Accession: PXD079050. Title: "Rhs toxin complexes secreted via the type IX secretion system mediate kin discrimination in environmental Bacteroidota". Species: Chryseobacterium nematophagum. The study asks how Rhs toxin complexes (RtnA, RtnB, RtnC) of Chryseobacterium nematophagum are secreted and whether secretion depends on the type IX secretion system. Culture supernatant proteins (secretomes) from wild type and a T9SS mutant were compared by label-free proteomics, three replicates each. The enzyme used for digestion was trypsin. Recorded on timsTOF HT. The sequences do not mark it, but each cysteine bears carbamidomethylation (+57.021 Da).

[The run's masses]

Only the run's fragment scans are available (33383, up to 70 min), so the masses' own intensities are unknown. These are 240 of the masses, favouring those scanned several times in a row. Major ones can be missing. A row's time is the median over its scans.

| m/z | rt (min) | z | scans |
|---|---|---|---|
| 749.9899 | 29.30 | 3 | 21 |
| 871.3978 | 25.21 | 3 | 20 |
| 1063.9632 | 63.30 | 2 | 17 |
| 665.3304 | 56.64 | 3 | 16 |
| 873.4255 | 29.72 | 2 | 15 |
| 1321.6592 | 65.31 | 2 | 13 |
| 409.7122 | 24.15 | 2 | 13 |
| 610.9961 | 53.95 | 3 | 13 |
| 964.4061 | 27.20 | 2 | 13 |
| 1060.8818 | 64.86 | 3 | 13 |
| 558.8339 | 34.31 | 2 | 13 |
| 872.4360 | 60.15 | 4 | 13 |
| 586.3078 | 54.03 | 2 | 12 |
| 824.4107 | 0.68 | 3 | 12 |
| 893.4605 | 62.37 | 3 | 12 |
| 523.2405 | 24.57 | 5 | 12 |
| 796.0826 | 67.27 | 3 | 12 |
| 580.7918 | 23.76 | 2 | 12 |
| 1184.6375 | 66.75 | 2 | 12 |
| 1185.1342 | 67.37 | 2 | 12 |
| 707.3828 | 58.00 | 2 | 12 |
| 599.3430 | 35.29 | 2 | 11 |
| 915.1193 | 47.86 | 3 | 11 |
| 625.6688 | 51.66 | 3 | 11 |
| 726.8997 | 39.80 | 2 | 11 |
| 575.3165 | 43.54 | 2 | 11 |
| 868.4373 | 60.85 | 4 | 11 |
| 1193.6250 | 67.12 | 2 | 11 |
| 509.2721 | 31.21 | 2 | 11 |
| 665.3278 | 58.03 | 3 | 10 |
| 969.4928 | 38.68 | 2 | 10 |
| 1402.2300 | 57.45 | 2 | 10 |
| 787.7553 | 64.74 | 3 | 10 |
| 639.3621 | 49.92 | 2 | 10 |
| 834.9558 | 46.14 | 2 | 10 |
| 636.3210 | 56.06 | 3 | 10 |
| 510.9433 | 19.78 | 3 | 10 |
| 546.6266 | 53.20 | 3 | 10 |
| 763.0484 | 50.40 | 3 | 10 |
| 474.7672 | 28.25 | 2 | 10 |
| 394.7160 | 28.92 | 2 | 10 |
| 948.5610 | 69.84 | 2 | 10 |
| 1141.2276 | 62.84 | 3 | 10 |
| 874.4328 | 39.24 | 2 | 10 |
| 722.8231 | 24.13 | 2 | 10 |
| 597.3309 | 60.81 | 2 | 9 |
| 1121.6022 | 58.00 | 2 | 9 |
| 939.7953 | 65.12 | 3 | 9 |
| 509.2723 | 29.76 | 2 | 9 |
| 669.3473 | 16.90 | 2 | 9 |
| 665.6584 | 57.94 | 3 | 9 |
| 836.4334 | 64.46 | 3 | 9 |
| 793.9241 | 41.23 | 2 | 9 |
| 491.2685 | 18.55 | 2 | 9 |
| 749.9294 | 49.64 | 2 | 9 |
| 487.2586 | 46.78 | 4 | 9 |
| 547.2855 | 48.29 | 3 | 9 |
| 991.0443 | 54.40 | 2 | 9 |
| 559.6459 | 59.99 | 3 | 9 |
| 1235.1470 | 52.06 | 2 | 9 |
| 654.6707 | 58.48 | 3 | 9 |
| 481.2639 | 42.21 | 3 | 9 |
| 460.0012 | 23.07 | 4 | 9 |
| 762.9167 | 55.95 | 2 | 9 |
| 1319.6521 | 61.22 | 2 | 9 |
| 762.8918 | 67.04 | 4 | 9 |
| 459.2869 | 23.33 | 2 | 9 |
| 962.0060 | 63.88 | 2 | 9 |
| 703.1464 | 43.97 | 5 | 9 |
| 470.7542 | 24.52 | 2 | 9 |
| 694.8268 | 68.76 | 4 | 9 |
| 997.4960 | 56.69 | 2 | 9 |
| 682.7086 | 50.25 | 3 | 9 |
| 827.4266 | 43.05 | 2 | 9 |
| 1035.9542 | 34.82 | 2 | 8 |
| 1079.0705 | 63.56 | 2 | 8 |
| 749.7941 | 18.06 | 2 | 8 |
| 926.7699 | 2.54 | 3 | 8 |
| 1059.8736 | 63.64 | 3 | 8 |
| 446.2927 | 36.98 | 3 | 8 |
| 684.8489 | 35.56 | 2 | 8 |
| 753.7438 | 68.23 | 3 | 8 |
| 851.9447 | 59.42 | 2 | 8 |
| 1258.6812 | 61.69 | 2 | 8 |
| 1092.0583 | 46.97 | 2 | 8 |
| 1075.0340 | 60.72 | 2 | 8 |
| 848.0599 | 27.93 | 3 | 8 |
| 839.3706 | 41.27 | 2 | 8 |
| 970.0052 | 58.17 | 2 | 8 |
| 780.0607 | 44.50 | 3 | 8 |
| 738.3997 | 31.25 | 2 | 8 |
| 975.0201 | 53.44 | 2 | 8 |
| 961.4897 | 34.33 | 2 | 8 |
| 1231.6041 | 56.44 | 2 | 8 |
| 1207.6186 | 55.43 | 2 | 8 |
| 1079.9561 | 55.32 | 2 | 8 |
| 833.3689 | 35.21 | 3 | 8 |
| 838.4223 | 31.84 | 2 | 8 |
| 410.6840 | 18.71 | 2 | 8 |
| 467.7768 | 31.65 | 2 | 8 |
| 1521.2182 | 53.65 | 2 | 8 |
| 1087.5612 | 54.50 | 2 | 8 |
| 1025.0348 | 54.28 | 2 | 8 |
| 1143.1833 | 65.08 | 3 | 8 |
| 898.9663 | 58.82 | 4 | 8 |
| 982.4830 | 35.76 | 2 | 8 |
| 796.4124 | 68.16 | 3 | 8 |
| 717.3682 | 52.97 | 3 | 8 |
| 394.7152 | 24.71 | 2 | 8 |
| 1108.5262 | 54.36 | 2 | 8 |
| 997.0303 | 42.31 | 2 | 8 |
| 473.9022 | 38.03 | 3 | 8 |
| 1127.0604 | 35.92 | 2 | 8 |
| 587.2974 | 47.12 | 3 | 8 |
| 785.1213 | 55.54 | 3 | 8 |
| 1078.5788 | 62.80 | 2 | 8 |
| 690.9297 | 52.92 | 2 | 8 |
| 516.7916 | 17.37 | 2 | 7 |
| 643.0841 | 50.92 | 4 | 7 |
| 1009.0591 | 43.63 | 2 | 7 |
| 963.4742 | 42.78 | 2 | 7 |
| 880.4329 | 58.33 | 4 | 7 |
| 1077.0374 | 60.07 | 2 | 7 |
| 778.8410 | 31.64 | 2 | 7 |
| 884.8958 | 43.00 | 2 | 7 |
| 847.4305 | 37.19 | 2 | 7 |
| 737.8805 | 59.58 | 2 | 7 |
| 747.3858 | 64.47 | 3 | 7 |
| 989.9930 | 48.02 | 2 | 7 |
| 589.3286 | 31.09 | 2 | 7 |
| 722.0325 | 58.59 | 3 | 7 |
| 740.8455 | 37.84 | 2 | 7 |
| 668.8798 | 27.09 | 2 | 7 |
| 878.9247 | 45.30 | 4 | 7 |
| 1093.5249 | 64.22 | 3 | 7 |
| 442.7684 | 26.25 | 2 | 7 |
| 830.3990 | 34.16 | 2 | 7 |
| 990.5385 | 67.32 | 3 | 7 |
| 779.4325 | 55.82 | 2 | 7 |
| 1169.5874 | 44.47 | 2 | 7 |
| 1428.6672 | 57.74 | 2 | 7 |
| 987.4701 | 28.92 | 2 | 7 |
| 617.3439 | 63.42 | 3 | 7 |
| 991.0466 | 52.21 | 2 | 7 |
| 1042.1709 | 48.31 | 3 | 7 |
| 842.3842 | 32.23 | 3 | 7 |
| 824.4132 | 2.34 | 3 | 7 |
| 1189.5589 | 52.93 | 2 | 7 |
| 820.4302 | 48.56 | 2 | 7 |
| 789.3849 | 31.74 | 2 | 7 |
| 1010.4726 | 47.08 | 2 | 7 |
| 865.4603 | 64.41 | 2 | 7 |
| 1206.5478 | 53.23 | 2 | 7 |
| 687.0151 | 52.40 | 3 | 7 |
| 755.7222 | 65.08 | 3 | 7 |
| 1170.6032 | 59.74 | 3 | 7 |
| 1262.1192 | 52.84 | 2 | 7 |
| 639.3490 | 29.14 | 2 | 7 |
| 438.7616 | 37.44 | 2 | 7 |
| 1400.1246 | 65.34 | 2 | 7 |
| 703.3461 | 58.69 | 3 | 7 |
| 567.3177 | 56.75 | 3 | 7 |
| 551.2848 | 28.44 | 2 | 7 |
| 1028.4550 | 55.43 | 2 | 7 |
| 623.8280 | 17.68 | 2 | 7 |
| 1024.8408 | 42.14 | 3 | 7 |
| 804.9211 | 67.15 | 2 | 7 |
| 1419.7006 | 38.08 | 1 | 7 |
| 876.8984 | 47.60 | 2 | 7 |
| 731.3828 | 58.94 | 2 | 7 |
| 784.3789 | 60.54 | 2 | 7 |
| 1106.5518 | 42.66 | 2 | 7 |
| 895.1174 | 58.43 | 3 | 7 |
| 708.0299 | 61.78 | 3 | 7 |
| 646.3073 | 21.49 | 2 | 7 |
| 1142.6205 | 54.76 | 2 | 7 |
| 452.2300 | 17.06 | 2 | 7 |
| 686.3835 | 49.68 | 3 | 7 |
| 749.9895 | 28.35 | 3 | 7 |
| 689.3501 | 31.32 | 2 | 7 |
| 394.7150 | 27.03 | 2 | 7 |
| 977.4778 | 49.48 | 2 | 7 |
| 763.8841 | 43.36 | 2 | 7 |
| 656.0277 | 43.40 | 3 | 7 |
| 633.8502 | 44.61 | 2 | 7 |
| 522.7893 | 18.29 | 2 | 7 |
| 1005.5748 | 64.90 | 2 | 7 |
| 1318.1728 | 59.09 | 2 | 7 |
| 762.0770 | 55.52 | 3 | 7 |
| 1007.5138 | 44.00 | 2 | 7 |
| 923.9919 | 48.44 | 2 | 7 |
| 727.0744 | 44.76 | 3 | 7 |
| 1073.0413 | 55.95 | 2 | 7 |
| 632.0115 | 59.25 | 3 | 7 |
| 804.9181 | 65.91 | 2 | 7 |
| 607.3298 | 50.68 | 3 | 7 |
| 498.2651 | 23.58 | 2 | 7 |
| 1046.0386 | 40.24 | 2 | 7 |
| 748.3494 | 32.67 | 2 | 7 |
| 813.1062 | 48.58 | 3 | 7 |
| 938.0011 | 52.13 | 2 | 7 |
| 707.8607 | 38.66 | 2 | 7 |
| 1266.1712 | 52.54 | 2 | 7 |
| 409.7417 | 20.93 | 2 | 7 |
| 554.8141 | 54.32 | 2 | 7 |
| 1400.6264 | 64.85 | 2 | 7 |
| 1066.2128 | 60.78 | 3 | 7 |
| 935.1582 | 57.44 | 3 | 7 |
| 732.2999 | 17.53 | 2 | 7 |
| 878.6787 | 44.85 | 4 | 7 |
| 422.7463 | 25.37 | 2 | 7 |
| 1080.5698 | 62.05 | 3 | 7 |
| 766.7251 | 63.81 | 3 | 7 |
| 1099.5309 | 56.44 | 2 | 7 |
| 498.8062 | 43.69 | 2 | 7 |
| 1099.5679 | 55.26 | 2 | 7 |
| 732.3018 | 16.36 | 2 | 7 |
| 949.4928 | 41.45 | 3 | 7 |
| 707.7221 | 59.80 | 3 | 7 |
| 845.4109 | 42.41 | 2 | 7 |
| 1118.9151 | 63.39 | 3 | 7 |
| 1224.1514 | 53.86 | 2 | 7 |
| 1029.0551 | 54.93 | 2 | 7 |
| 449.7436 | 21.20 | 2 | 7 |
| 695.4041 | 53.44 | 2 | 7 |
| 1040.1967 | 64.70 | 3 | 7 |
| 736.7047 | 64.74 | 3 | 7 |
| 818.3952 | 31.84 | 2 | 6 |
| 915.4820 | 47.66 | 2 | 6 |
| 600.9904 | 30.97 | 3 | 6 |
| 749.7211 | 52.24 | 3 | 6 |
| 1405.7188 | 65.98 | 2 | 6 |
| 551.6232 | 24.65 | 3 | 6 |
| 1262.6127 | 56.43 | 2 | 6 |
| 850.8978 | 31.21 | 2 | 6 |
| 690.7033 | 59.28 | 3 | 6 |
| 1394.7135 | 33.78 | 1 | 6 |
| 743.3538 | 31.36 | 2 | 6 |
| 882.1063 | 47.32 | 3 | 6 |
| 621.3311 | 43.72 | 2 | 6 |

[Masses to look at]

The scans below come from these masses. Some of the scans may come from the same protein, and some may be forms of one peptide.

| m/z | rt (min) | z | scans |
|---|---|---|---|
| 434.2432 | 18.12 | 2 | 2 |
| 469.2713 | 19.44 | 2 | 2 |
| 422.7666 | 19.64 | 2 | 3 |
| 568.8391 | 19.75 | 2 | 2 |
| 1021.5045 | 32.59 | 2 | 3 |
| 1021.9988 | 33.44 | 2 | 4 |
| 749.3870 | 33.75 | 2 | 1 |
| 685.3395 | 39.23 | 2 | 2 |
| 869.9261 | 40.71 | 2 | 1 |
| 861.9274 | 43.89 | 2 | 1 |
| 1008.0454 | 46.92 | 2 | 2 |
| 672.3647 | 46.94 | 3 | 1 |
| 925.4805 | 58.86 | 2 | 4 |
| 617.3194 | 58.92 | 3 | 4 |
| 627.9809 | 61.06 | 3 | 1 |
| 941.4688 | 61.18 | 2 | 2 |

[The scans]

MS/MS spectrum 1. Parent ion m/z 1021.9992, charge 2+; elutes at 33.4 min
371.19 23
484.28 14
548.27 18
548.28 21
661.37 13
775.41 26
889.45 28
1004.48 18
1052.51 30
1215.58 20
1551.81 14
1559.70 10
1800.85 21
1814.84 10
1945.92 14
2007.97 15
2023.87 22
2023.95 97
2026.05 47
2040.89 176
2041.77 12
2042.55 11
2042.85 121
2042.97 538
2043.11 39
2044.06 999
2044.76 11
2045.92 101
Assignments: 548.28 = y5, 661.37 = y6 +L, 775.41 = y7 +N, 889.45 = y8 +N, 1052.51 = y9 +Y, 1215.58 = y10 +Y, 1559.70 = y13 +QSE, 1800.85 = y15 +QI, 371.19 = b3 +IQ(deam)Q, 484.28 = b4 +I, 2042.97 = precursor
Match: IQ(deam)QIQSEYYNNLGTSQR
ID confidence: 80%
Competing matches: IQQ(deam)IQSEYYNNLGTSQR, probability 5%
The site of the modification is ambiguous.
From: Tetratricopeptide repeat protein (D1632_09375, A0A3M7LE93)

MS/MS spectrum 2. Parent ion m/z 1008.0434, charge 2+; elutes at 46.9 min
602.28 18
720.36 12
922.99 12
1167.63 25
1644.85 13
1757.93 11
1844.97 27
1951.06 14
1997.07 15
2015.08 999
Assignments: 602.28 = y4, 1167.63 = y9, 1644.85 = y13, 1757.93 = y14 +L, 1844.97 = y15 +S, 922.99 = y15^2+, 720.36 = b7, 2015.08 = precursor
Match: AVSLGYEKPLLLEYYEK
ID confidence: 90%
From: Tetratricopeptide repeat protein (D1632_09375, A0A3M7LE93)

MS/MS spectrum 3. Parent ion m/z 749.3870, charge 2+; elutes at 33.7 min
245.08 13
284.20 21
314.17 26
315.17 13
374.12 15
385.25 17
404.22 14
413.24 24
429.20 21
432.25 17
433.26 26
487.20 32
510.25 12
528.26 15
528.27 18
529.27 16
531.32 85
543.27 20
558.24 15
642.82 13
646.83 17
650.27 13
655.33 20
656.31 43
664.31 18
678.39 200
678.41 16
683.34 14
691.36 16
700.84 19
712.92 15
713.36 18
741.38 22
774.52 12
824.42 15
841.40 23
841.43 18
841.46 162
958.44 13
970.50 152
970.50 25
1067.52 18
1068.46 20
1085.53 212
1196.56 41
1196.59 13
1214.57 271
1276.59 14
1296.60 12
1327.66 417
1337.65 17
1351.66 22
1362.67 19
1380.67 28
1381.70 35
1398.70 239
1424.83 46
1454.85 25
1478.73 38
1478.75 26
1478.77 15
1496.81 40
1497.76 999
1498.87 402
Assignments: 432.25 = y3 +ERK, 531.32 = y4 +V, 678.39 = y5 +F, 841.46 = y6 +Y, 970.50 = y7 +E, 1085.53 = y8 +D, 543.27 = y8^2+, 1214.57 = y9 +E, 1327.66 = y10 +L, 1398.70 = y11 +A, 284.20 = b3 +VAL, 413.24 = b4 +E, 528.26 = b5 +D, 1351.66 = b11, 824.42 = y6-NH3, 1067.52 = y8-H2O, 1196.56 = y9-H2O, 655.33 = y10-H2O^2+, 1380.67 = y11-H2O, 510.25 = b5-H2O, 385.25 = a4, 1497.76 = precursor, 245.08 = int(ED), 314.17 = int(ALE), 374.12 = int(EDE), 429.20 = int(ALED), 487.20 = int(LEDE)
Match: VALEDEYFVERK
ID confidence: 99%
From: Citrate synthase (D1632_04080, A0A3M7LG39)

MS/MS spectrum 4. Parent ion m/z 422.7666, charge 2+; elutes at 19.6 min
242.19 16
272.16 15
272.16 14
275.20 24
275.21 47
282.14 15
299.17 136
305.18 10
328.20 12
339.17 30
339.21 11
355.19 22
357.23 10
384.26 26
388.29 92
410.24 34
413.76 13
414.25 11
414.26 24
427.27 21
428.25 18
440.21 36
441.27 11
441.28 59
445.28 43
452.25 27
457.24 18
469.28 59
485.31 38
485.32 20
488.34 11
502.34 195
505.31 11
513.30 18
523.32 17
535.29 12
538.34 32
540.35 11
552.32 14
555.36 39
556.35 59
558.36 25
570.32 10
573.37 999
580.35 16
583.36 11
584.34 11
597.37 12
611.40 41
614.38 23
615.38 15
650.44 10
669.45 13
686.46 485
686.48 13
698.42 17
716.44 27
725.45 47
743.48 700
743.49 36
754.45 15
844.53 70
Assignments: 275.21 = y2 +KK, 388.29 = y3 +L, 502.34 = y4 +N, 573.37 = y5 +A, 686.46 = y6 +L, 743.48 = y7 +G, 272.16 = b3 +TGL, 457.24 = b5 +AN, 570.32 = b6 +L, 698.42 = b7 +K, 485.31 = y4-NH3, 556.35 = y5-NH3, 440.21 = b5-NH3, 552.32 = b6-H2O, 413.76 = precursor-H2O^2+, 414.25 = precursor-NH3^2+, 844.53 = precursor, 299.17 = int(LAN), 427.27 = int(ANLK)
Match: TGLANLKK
ID confidence: 99%
From: Tetratricopeptide repeat protein (D1632_09375, A0A3M7LE93)

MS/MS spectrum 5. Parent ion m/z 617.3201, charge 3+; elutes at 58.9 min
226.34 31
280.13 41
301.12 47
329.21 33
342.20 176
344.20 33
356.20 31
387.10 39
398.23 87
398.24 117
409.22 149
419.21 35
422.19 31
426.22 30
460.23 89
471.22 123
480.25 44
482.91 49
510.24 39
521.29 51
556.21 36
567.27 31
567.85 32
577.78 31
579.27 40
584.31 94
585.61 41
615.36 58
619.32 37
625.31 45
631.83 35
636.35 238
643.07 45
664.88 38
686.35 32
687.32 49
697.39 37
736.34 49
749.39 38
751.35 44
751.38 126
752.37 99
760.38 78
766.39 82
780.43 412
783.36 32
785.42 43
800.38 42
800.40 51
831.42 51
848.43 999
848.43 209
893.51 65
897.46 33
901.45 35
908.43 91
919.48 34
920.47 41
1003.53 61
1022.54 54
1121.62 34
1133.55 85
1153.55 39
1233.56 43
Assignments: 409.22 = y3 +YAR, 636.35 = y5 +NI, 751.38 = y6 +D, 848.43 = y7 +P, 919.48 = y8 +A, 460.23 = y8^2+, 1153.55 = y10 +SF, 471.22 = b4, 584.31 = b5 +I, 697.39 = b6 +L, 619.32 = y5-NH3, 901.45 = y8-H2O, 625.31 = y11-NH3^2+
Match: DLNQILSFAPDNIYAR
ID confidence: 99%
From: Tetratricopeptide repeat protein (D1632_09375, A0A3M7LE93)

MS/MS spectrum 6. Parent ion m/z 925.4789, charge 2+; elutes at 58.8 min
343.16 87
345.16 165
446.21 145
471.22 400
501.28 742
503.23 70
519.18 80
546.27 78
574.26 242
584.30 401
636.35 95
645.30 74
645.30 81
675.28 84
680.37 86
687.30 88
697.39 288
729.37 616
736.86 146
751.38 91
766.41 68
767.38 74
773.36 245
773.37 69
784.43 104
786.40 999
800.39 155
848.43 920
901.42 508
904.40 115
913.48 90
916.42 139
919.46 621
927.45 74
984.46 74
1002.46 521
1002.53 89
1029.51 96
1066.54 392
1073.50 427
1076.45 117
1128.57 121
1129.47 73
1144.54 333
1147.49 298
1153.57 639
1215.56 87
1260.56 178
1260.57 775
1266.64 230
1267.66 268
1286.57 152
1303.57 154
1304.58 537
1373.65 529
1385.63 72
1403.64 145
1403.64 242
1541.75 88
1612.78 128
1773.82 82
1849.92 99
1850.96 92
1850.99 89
The same neutral mass as scan 5, at another charge and at about the same time. Shared peaks include scan 5's b4, b5, b6, y5, y6, y7, y8 and y10.
Assignments: 636.35 = y5, 751.38 = y6 +D, 848.43 = y7 +P, 919.46 = y8 +A, 1066.54 = y9 +F, 1153.57 = y10 +S, 1266.64 = y11 +L, 343.16 = b3 +DLN, 471.22 = b4 +Q, 584.30 = b5 +I, 697.39 = b6 +L, 784.43 = b7 +S, 1002.53 = b9 +FA, 680.37 = b6-NH3, 766.41 = b7-H2O, 913.48 = b8-H2O, 1267.66 = y11 isotope
Match: DLNQILSFAPDNIYAR
ID confidence: 99%
From: Tetratricopeptide repeat protein (D1632_09375, A0A3M7LE93)
Likely also present: NMVTGAAQMDGAILVCAATDGPMPQTR [z=3] - 345.16 = b3, 446.21 = b4, 501.28 = y4, 503.23 = b5, 645.30 = b7, 729.37 = y6, 786.40 = y7, 901.42 = y8, 904.40 = b9, 1002.46 = y9, 1073.50 = y10, 1076.45 = b11, 1144.54 = y11, 1147.49 = b12, 1260.57 = b13, 1304.58 = y12, 1373.65 = b14, 1403.64 = y13

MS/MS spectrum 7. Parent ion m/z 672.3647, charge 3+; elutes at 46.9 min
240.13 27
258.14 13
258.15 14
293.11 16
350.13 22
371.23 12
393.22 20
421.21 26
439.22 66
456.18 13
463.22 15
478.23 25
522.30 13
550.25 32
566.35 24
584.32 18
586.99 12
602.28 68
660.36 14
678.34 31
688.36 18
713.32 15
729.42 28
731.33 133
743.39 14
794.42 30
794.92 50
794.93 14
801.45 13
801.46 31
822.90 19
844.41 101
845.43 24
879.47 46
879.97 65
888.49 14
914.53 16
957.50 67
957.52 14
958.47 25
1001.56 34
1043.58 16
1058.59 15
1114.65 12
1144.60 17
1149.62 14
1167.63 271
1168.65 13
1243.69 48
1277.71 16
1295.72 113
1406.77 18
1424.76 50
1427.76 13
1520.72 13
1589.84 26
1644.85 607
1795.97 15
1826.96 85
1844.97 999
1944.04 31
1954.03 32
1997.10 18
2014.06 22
The same neutral mass as scan 2, at another charge and at about the same time. The peaks in common include that scan's y4, y9, y13 and y15.
Assignments: 439.22 = y3 +YEK, 602.28 = y4 +Y, 731.33 = y5 +E, 844.41 = y6 +L, 957.50 = y7 +L, 1167.63 = y9 +PL, 584.32 = y9^2+, 1295.72 = y10 +K, 1424.76 = y11 +E, 794.42 = y12^2+ +Y, 1644.85 = y13 +G, 879.47 = y14^2+ +L, 1844.97 = y15 +S, 1944.04 = y16 +V, 258.14 = b3 +AVS, 371.23 = b4 +L, 1058.59 = b10, 421.21 = y3-H2O, 713.32 = y5-H2O, 1149.62 = y9-H2O, 1277.71 = y10-H2O, 1406.77 = y11-H2O, 1826.96 = y15-H2O, 240.13 = b3-H2O, 293.11 = int(YE), 350.13 = int(GYE), 456.18 = int(EYY), 463.22 = int(LGYE), 478.23 = int(GYEK), 566.35 = int(PLLLE), 729.42 = int(PLLLEY), 794.92 = y12^2+ isotope, 879.97 = y14^2+ isotope
Match: AVSLGYEKPLLLEYYEK
ID confidence: 99%
From: Tetratricopeptide repeat protein (D1632_09375, A0A3M7LE93)

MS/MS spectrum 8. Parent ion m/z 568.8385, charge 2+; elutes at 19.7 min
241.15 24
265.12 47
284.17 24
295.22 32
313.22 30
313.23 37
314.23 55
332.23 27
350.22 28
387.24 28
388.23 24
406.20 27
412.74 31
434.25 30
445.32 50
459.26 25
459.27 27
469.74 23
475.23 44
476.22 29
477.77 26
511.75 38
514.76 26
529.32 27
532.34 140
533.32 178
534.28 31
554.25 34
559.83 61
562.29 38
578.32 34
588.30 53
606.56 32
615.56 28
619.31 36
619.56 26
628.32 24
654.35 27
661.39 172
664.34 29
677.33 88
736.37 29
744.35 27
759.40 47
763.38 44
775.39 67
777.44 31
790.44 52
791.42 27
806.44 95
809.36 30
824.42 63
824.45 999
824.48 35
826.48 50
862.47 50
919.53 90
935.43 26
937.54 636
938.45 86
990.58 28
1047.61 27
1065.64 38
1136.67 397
Assignments: 332.23 = y3 +GKK, 445.32 = y4 +L, 532.34 = y5 +S, 661.39 = y6 +E, 824.45 = y7 +Y, 937.54 = y8 +I, 1065.64 = y9 +K, 533.32 = y9^2+, 313.22 = b3 +AKI, 862.47 = b8, 990.58 = b9 +K, 806.44 = y7-H2O, 919.53 = y8-H2O, 1047.61 = y9-H2O, 295.22 = b3-H2O, 459.26 = b4-NH3, 588.30 = b5-NH3, 559.83 = precursor-H2O^2+, 1136.67 = precursor, 406.20 = int(IYE)
Match: AKIYESLGKK
ID confidence: 99%
From: Tetratricopeptide repeat protein (D1632_09375, A0A3M7LE93)

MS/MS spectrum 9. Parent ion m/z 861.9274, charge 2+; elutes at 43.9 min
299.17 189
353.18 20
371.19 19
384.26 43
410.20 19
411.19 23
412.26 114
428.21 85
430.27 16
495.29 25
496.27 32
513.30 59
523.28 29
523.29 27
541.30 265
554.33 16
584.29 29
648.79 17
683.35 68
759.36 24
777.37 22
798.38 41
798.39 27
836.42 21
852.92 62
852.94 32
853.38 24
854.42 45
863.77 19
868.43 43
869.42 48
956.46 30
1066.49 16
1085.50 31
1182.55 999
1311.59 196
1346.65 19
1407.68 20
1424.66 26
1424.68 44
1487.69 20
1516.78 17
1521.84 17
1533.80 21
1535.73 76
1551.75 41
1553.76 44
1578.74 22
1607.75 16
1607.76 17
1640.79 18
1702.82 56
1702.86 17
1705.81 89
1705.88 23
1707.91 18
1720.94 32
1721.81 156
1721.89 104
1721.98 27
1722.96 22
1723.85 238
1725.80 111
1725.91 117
Assignments: 683.35 = y5, 798.38 = y6 +D, 869.42 = y7 +A, 956.46 = y8 +S, 1085.50 = y9 +E, 1182.55 = y10 +P, 1311.59 = y11 +E, 1424.68 = y12 +I, 299.17 = b3 +GLQ, 412.26 = b4 +I, 541.30 = b5 +E, 854.42 = b8 +PES, 1535.73 = y13-NH3, 523.28 = b5-H2O, 836.42 = b8-H2O, 384.26 = a4, 513.30 = a5, 852.92 = precursor-H2O^2+, 353.18 = int(QIE-H2O), 371.19 = int(QIE)
Match: GLQIEPESADMYLTR
ID confidence: 99%
From: Tetratricopeptide repeat protein (D1632_09375, A0A3M7LE93)

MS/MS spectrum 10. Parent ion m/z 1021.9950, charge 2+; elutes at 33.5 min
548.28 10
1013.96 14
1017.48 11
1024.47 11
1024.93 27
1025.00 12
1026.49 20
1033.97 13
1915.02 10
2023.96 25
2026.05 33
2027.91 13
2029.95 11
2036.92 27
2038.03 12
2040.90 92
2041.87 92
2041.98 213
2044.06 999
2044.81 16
Assignments: 548.28 = y5
Match: IQ(deam)QIQSEYYNNLGTSQR
ID confidence: 10%
Competing matches: IQQ(deam)IQSEYYNNLGTSQR, probability 10%; IQQIQ(deam)SEYYNNLGTSQR, probability 10%; IQQIQSEYYN(deam)NLGTSQR, probability 5%
The site of the modification is ambiguous.
From: Tetratricopeptide repeat protein (D1632_09375, A0A3M7LE93), if the peptide is right

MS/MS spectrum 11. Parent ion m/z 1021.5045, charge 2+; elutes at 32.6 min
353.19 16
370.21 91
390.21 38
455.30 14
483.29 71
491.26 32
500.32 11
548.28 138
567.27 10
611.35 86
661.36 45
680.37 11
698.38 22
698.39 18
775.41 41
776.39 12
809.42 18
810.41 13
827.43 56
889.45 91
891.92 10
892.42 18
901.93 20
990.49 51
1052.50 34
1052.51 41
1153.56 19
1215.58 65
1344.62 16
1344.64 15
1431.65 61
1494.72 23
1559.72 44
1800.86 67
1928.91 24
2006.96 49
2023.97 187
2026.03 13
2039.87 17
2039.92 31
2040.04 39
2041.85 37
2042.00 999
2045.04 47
Assignments: 390.21 = y3 +SQR, 491.26 = y4 +T, 548.28 = y5 +G, 661.36 = y6 +L, 775.41 = y7 +N, 889.45 = y8 +N, 1052.51 = y9 +Y, 1215.58 = y10 +Y, 1344.62 = y11 +E, 1431.65 = y12 +S, 1559.72 = y13 +Q, 1800.86 = y15 +QI, 1928.91 = y16 +Q, 370.21 = b3 +IQQ, 483.29 = b4 +I, 611.35 = b5 +Q, 698.38 = b6 +S, 827.43 = b7 +E, 990.49 = b8 +Y, 1153.56 = b9 +Y, 1494.72 = b12 +NNL, 891.92 = y15-H2O^2+, 892.42 = y15-NH3^2+, 353.19 = b3-NH3, 680.37 = b6-H2O, 809.42 = b7-H2O, 810.41 = b7-NH3, 455.30 = a4, 2042.00 = precursor
Match: IQQIQSEYYNNLGTSQR
ID confidence: 99%
From: Tetratricopeptide repeat protein (D1632_09375, A0A3M7LE93)

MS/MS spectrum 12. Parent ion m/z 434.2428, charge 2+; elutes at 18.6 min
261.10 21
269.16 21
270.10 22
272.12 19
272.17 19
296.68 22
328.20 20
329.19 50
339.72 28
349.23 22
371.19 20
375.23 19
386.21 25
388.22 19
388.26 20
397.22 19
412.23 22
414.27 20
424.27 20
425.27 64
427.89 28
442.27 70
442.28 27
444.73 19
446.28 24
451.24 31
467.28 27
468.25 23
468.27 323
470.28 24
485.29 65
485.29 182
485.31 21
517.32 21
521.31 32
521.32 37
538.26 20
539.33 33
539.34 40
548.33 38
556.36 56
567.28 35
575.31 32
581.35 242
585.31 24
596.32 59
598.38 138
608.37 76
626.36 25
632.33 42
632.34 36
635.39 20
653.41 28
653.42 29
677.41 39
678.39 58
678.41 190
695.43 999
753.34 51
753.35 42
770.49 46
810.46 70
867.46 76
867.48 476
Assignments: 272.17 = y2 +PR, 485.29 = y4 +GR, 598.38 = y5 +I, 695.43 = y6 +P, 810.46 = y7 +D, 270.10 = b3 +GDP, 596.32 = b6 +IGR, 467.28 = y4-H2O, 468.27 = y4-NH3, 581.35 = y5-NH3, 678.41 = y6-NH3, 397.22 = y7-NH3^2+, 867.48 = precursor, 424.27 = int(PIGR)
Match: GDPIGRPR
ID confidence: 99%
From: Citrate synthase (D1632_04080, A0A3M7LG39)

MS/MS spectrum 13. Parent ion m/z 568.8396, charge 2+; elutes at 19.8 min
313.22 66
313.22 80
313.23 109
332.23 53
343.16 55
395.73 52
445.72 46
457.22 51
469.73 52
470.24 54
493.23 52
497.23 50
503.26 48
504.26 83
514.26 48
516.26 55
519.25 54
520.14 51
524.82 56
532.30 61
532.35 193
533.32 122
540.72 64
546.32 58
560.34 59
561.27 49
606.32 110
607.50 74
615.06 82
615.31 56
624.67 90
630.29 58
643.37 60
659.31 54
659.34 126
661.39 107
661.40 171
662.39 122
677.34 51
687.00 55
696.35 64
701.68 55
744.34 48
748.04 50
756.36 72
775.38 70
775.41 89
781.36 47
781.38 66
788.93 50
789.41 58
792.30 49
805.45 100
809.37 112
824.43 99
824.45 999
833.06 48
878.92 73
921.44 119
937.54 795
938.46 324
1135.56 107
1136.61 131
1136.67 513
The same precursor as scan 8 and at about the same time. Shared peaks include that scan's b3, y3, y5, y6, y7, y8 and y9^2+.
Assignments: 332.23 = y3 +GKK, 532.35 = y5 +SL, 661.39 = y6 +E, 824.45 = y7 +Y, 937.54 = y8 +I, 533.32 = y9^2+ +K, 313.22 = b3 +AKI, 805.45 = b7, 1136.67 = precursor, 493.23 = int(IYES)
Match: AKIYESLGKK
ID confidence: 99%
From: Tetratricopeptide repeat protein (D1632_09375, A0A3M7LE93)

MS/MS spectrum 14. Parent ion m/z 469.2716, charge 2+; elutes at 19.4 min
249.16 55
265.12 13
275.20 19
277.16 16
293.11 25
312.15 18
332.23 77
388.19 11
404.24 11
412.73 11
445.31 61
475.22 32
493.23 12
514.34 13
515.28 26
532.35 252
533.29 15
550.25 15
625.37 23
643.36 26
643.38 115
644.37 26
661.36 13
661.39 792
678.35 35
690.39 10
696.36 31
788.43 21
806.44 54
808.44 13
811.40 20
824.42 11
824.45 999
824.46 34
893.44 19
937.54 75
Against scan 8, this peptide measures about 199.13 Da lighter. Recurring here: scan 8's y3, y4, y5, y6 and y7.
Assignments: 275.20 = y2 +KK, 332.23 = y3 +G, 445.31 = y4 +L, 532.35 = y5 +S, 661.39 = y6 +E, 824.45 = y7 +Y, 412.73 = y7^2+, 277.16 = b2 +IY, 493.23 = b4 +ES, 514.34 = y5-H2O, 643.38 = y6-H2O, 644.37 = y6-NH3, 806.44 = y7-H2O, 388.19 = b3-H2O, 475.22 = b4-H2O, 249.16 = a2, 937.54 = precursor, 265.12 = int(YE-CO), 293.11 = int(YE)
Match: IYESLGKK
ID confidence: 99%
From: Tetratricopeptide repeat protein (D1632_09375, A0A3M7LE93)

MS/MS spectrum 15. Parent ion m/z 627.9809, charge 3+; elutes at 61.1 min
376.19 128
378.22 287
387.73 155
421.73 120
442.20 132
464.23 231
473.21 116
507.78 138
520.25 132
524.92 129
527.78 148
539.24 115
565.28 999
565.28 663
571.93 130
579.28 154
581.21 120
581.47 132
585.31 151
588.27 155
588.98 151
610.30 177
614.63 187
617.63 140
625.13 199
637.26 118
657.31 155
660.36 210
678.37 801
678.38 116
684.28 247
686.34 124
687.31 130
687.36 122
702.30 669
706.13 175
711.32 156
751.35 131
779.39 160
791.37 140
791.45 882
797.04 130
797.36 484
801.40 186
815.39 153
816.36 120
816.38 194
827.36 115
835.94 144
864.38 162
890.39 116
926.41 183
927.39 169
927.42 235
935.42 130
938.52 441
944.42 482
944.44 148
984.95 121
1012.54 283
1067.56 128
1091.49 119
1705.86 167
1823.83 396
Assignments: 464.23 = y4, 565.28 = y5 +T, 678.37 = y6 +L, 791.45 = y7 +L, 938.52 = y8 +F, 1067.56 = y9 +E, 702.30 = b6, 815.39 = b7 +L, 944.42 = b8 +E, 1091.49 = b9 +F, 660.36 = y6-H2O, 684.28 = b6-H2O, 797.36 = b7-H2O, 926.41 = b8-H2O, 927.39 = b8-NH3
Match: QSEIEDLEFLLTETSK
ID confidence: 90%
From: DinB family protein (D1632_07630, A0A3M7LAA4)

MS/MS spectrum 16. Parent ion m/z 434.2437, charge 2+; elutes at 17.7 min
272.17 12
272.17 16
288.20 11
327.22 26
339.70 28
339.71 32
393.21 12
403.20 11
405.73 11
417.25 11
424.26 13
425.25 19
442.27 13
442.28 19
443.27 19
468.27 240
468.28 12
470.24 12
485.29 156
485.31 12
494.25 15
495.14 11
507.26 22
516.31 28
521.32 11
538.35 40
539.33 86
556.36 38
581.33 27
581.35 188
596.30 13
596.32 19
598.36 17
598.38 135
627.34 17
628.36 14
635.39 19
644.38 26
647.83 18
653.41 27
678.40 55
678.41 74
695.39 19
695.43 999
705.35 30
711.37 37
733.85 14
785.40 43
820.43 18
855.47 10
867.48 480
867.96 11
Same precursor as scan 12. Recurring here: that scan's b6, y2, y4, y5 and y6.
Assignments: 272.17 = y2 +PR, 485.29 = y4 +GR, 598.38 = y5 +I, 695.43 = y6 +P, 405.73 = y7^2+ +D, 596.32 = b6, 468.27 = y4-NH3, 581.35 = y5-NH3, 678.41 = y6-NH3, 339.71 = y6-NH3^2+, 867.48 = precursor, 327.22 = int(IGR)
Match: GDPIGRPR
ID confidence: 99%
From: Citrate synthase (D1632_04080, A0A3M7LG39)

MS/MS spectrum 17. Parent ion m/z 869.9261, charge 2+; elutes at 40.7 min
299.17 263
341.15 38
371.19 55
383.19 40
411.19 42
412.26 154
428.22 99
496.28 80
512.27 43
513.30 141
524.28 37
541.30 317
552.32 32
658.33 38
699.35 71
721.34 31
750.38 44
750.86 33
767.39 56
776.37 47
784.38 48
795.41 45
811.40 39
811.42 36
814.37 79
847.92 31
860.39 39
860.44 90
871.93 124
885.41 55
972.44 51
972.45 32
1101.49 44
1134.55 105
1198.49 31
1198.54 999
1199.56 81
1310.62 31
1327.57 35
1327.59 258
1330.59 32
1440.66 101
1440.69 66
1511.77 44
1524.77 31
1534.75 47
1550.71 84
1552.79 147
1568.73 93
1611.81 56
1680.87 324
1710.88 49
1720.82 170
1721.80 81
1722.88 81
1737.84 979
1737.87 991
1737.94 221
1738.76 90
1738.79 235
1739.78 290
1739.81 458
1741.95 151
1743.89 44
Compared with scan 9, the neutral mass is about 16.00 Da heavier. The peaks in common include that scan's b3, b4 and b5. Shifted by that mass: that scan's y5 to 699.35, y6 to 814.37, y7 to 885.41, y8 to 972.44, y9 to 1101.49.
Assignments: 552.32 = y4, 699.35 = y5 +M(ox), 814.37 = y6 +D, 885.41 = y7 +A, 972.44 = y8 +S, 1101.49 = y9 +E, 1198.54 = y10 +P, 1327.59 = y11 +E, 1440.66 = y12 +I, 1568.73 = y13 +Q, 299.17 = b3 +GLQ, 412.26 = b4 +I, 541.30 = b5 +E, 767.39 = b7 +PE, 1134.55 = y10-CH4SO, 1550.71 = y13-H2O, 776.37 = y13-NH3^2+, 524.28 = b5-NH3, 750.38 = b7-NH3, 513.30 = a5
Match: GLQIEPESADM(ox)YLTR
ID confidence: 99%
From: Tetratricopeptide repeat protein (D1632_09375, A0A3M7LE93)

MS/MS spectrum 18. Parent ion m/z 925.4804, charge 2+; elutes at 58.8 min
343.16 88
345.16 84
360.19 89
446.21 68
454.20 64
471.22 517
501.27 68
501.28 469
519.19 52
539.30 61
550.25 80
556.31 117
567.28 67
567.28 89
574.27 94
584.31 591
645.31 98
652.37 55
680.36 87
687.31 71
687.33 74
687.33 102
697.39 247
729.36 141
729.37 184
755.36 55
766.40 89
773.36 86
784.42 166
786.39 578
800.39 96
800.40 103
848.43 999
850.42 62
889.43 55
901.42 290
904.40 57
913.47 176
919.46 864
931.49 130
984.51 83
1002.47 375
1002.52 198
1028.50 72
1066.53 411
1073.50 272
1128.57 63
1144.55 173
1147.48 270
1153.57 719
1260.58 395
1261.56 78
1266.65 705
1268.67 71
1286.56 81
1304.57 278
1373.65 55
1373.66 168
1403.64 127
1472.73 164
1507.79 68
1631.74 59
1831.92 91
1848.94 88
The same precursor as scan 6 and at about the same time. Recurring here: scan 6's b6, b7, b9, y7, y8, y9, y10 and y11.
Assignments: 848.43 = y7, 919.46 = y8 +A, 1066.53 = y9 +F, 1153.57 = y10 +S, 1266.65 = y11 +L, 1507.79 = y13 +QI, 343.16 = b3 +DLN, 471.22 = b4 +Q, 584.31 = b5 +I, 697.39 = b6 +L, 784.42 = b7 +S, 931.49 = b8 +F, 1002.52 = b9 +A, 454.20 = b4-NH3, 567.28 = b5-NH3, 680.36 = b6-NH3, 913.47 = b8-H2O, 984.51 = b9-H2O, 556.31 = a5
Match: DLNQILSFAPDNIYAR
ID confidence: 90%
From: Tetratricopeptide repeat protein (D1632_09375, A0A3M7LE93)
Likely also present: NMVTGAAQMDGAILVCAATDGPMPQTR [z=3] - 345.16 = b3, 446.21 = b4, 501.28 = y4, 574.27 = b6, 729.37 = y6, 773.36 = b8, 786.39 = y7, 901.42 = y8, 904.40 = b9, 1002.47 = y9, 1073.50 = y10, 1144.55 = y11, 1147.48 = b12, 1260.58 = b13, 1304.57 = y12, 1373.65 = b14, 1403.64 = y13, 1472.73 = b15

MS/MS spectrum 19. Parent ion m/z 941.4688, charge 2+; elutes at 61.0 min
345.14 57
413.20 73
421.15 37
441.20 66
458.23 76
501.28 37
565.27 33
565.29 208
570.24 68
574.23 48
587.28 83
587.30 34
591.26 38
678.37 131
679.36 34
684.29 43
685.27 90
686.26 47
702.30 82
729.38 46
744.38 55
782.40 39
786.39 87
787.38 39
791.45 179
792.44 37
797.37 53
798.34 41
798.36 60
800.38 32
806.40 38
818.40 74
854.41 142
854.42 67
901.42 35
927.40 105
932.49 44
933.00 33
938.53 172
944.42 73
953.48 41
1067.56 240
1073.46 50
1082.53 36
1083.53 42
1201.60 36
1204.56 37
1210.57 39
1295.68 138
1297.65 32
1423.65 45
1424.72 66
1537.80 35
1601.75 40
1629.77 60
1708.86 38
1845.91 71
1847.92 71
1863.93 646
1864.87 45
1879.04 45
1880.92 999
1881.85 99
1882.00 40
The same neutral mass as scan 15, in a different charge state and at about the same time. Recurring here: scan 15's b6, b8, y5, y6, y7, y8 and y9.
Assignments: 565.29 = y5, 678.37 = y6 +L, 791.45 = y7 +L, 938.53 = y8 +F, 1067.56 = y9 +E, 1295.68 = y11 +DL, 1424.72 = y12 +E, 1537.80 = y13 +I, 345.14 = b3 +QSE, 458.23 = b4 +I, 587.28 = b5 +E, 702.30 = b6 +D, 944.42 = b8 +LE, 1204.56 = b10 +FL, 441.20 = b4-NH3, 570.24 = b5-NH3, 684.29 = b6-H2O, 685.27 = b6-NH3, 797.37 = b7-H2O, 798.36 = b7-NH3, 927.40 = b8-NH3, 1073.46 = b9-H2O
Match: QSEIEDLEFLLTETSK
ID confidence: 99%
From: DinB family protein (D1632_07630, A0A3M7LAA4)

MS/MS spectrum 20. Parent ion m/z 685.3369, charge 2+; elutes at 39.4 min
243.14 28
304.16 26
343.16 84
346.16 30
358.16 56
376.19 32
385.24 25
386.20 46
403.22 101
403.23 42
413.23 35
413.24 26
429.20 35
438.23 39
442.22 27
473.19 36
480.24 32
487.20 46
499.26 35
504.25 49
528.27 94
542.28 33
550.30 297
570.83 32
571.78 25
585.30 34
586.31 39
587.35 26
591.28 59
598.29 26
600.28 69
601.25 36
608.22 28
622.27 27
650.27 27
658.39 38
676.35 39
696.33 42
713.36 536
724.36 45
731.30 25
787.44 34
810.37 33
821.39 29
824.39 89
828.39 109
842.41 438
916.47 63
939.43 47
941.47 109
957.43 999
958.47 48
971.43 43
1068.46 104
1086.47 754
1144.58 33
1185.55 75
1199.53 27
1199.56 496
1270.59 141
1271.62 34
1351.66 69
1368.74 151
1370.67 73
Relative to scan 3, the neutral mass is about 128.10 Da lighter. The peaks in common include that scan's b4 and b5. Moved by the same mass: scan 3's y3 to 304.16 (y2 here), y4 to 403.23 (y3 here), y5 to 550.30 (y4 here), y6 to 713.36 (y5 here), y7 to 842.41 (y6 here).
Assignments: 304.16 = y2 +ER, 403.23 = y3 +V, 550.30 = y4 +F, 713.36 = y5 +Y, 842.41 = y6 +E, 957.43 = y7 +D, 1086.47 = y8 +E, 1199.56 = y9 +L, 600.28 = y9^2+, 1270.59 = y10 +A, 413.24 = b4, 528.27 = b5 +D, 386.20 = y3-NH3, 696.33 = y5-NH3, 824.39 = y6-H2O, 939.43 = y7-H2O, 1068.46 = y8-H2O, 591.28 = y9-H2O^2+, 358.16 = int(LED), 376.19 = int(FVE), 429.20 = int(ALED), 487.20 = int(LEDE)
Match: VALEDEYFVER
ID confidence: 99%
From: Citrate synthase (D1632_04080, A0A3M7LG39)

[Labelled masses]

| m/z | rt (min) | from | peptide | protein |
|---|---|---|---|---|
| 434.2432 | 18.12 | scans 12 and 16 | GDPIGRPR | Citrate synthase (A0A3M7LG39) |
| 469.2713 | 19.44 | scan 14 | IYESLGKK | Tetratricopeptide repeat protein (A0A3M7LE93) |
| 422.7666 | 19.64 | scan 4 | TGLANLKK | Tetratricopeptide repeat protein (A0A3M7LE93) |
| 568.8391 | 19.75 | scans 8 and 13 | AKIYESLGKK | Tetratricopeptide repeat protein (A0A3M7LE93) |
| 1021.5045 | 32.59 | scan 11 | IQQIQSEYYNNLGTSQR | Tetratricopeptide repeat protein (A0A3M7LE93) |
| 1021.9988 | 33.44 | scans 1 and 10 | IQ(deam)QIQSEYYNNLGTSQR (site uncertain) | Tetratricopeptide repeat protein (A0A3M7LE93) |
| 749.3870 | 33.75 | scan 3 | VALEDEYFVERK | Citrate synthase (A0A3M7LG39) |
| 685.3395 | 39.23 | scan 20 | VALEDEYFVER | Citrate synthase (A0A3M7LG39) |
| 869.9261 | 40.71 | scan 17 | GLQIEPESADM(ox)YLTR | Tetratricopeptide repeat protein (A0A3M7LE93) |
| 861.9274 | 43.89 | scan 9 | GLQIEPESADMYLTR | Tetratricopeptide repeat protein (A0A3M7LE93) |
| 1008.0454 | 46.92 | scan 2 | AVSLGYEKPLLLEYYEK | Tetratricopeptide repeat protein (A0A3M7LE93) |
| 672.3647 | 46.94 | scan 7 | AVSLGYEKPLLLEYYEK | Tetratricopeptide repeat protein (A0A3M7LE93) |
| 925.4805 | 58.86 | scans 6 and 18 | DLNQILSFAPDNIYAR | Tetratricopeptide repeat protein (A0A3M7LE93) |
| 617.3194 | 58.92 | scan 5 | DLNQILSFAPDNIYAR | Tetratricopeptide repeat protein (A0A3M7LE93) |
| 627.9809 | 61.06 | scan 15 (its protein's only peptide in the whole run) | QSEIEDLEFLLTETSK | DinB family protein (A0A3M7LAA4) (rests on one peptide) |
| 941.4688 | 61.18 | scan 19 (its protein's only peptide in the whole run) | QSEIEDLEFLLTETSK | DinB family protein (A0A3M7LAA4) (rests on one peptide) |

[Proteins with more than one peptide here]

- Scans 1, 2, 4, 5, 6, 7, 8, 9, 11, 13, 14, 17 and 18: 7 peptides of Tetratricopeptide repeat protein (D1632_09375, A0A3M7LE93). These scans cover residues 50-66, 115-139, 145-168 and 250-266 of its 272 residues. Scan 10 may belong here too.
- Scans 3, 12, 16 and 20: 3 peptides of Citrate synthase (D1632_04080, A0A3M7LG39). These scans cover residues 347-358 and 404-411 of its 428 residues.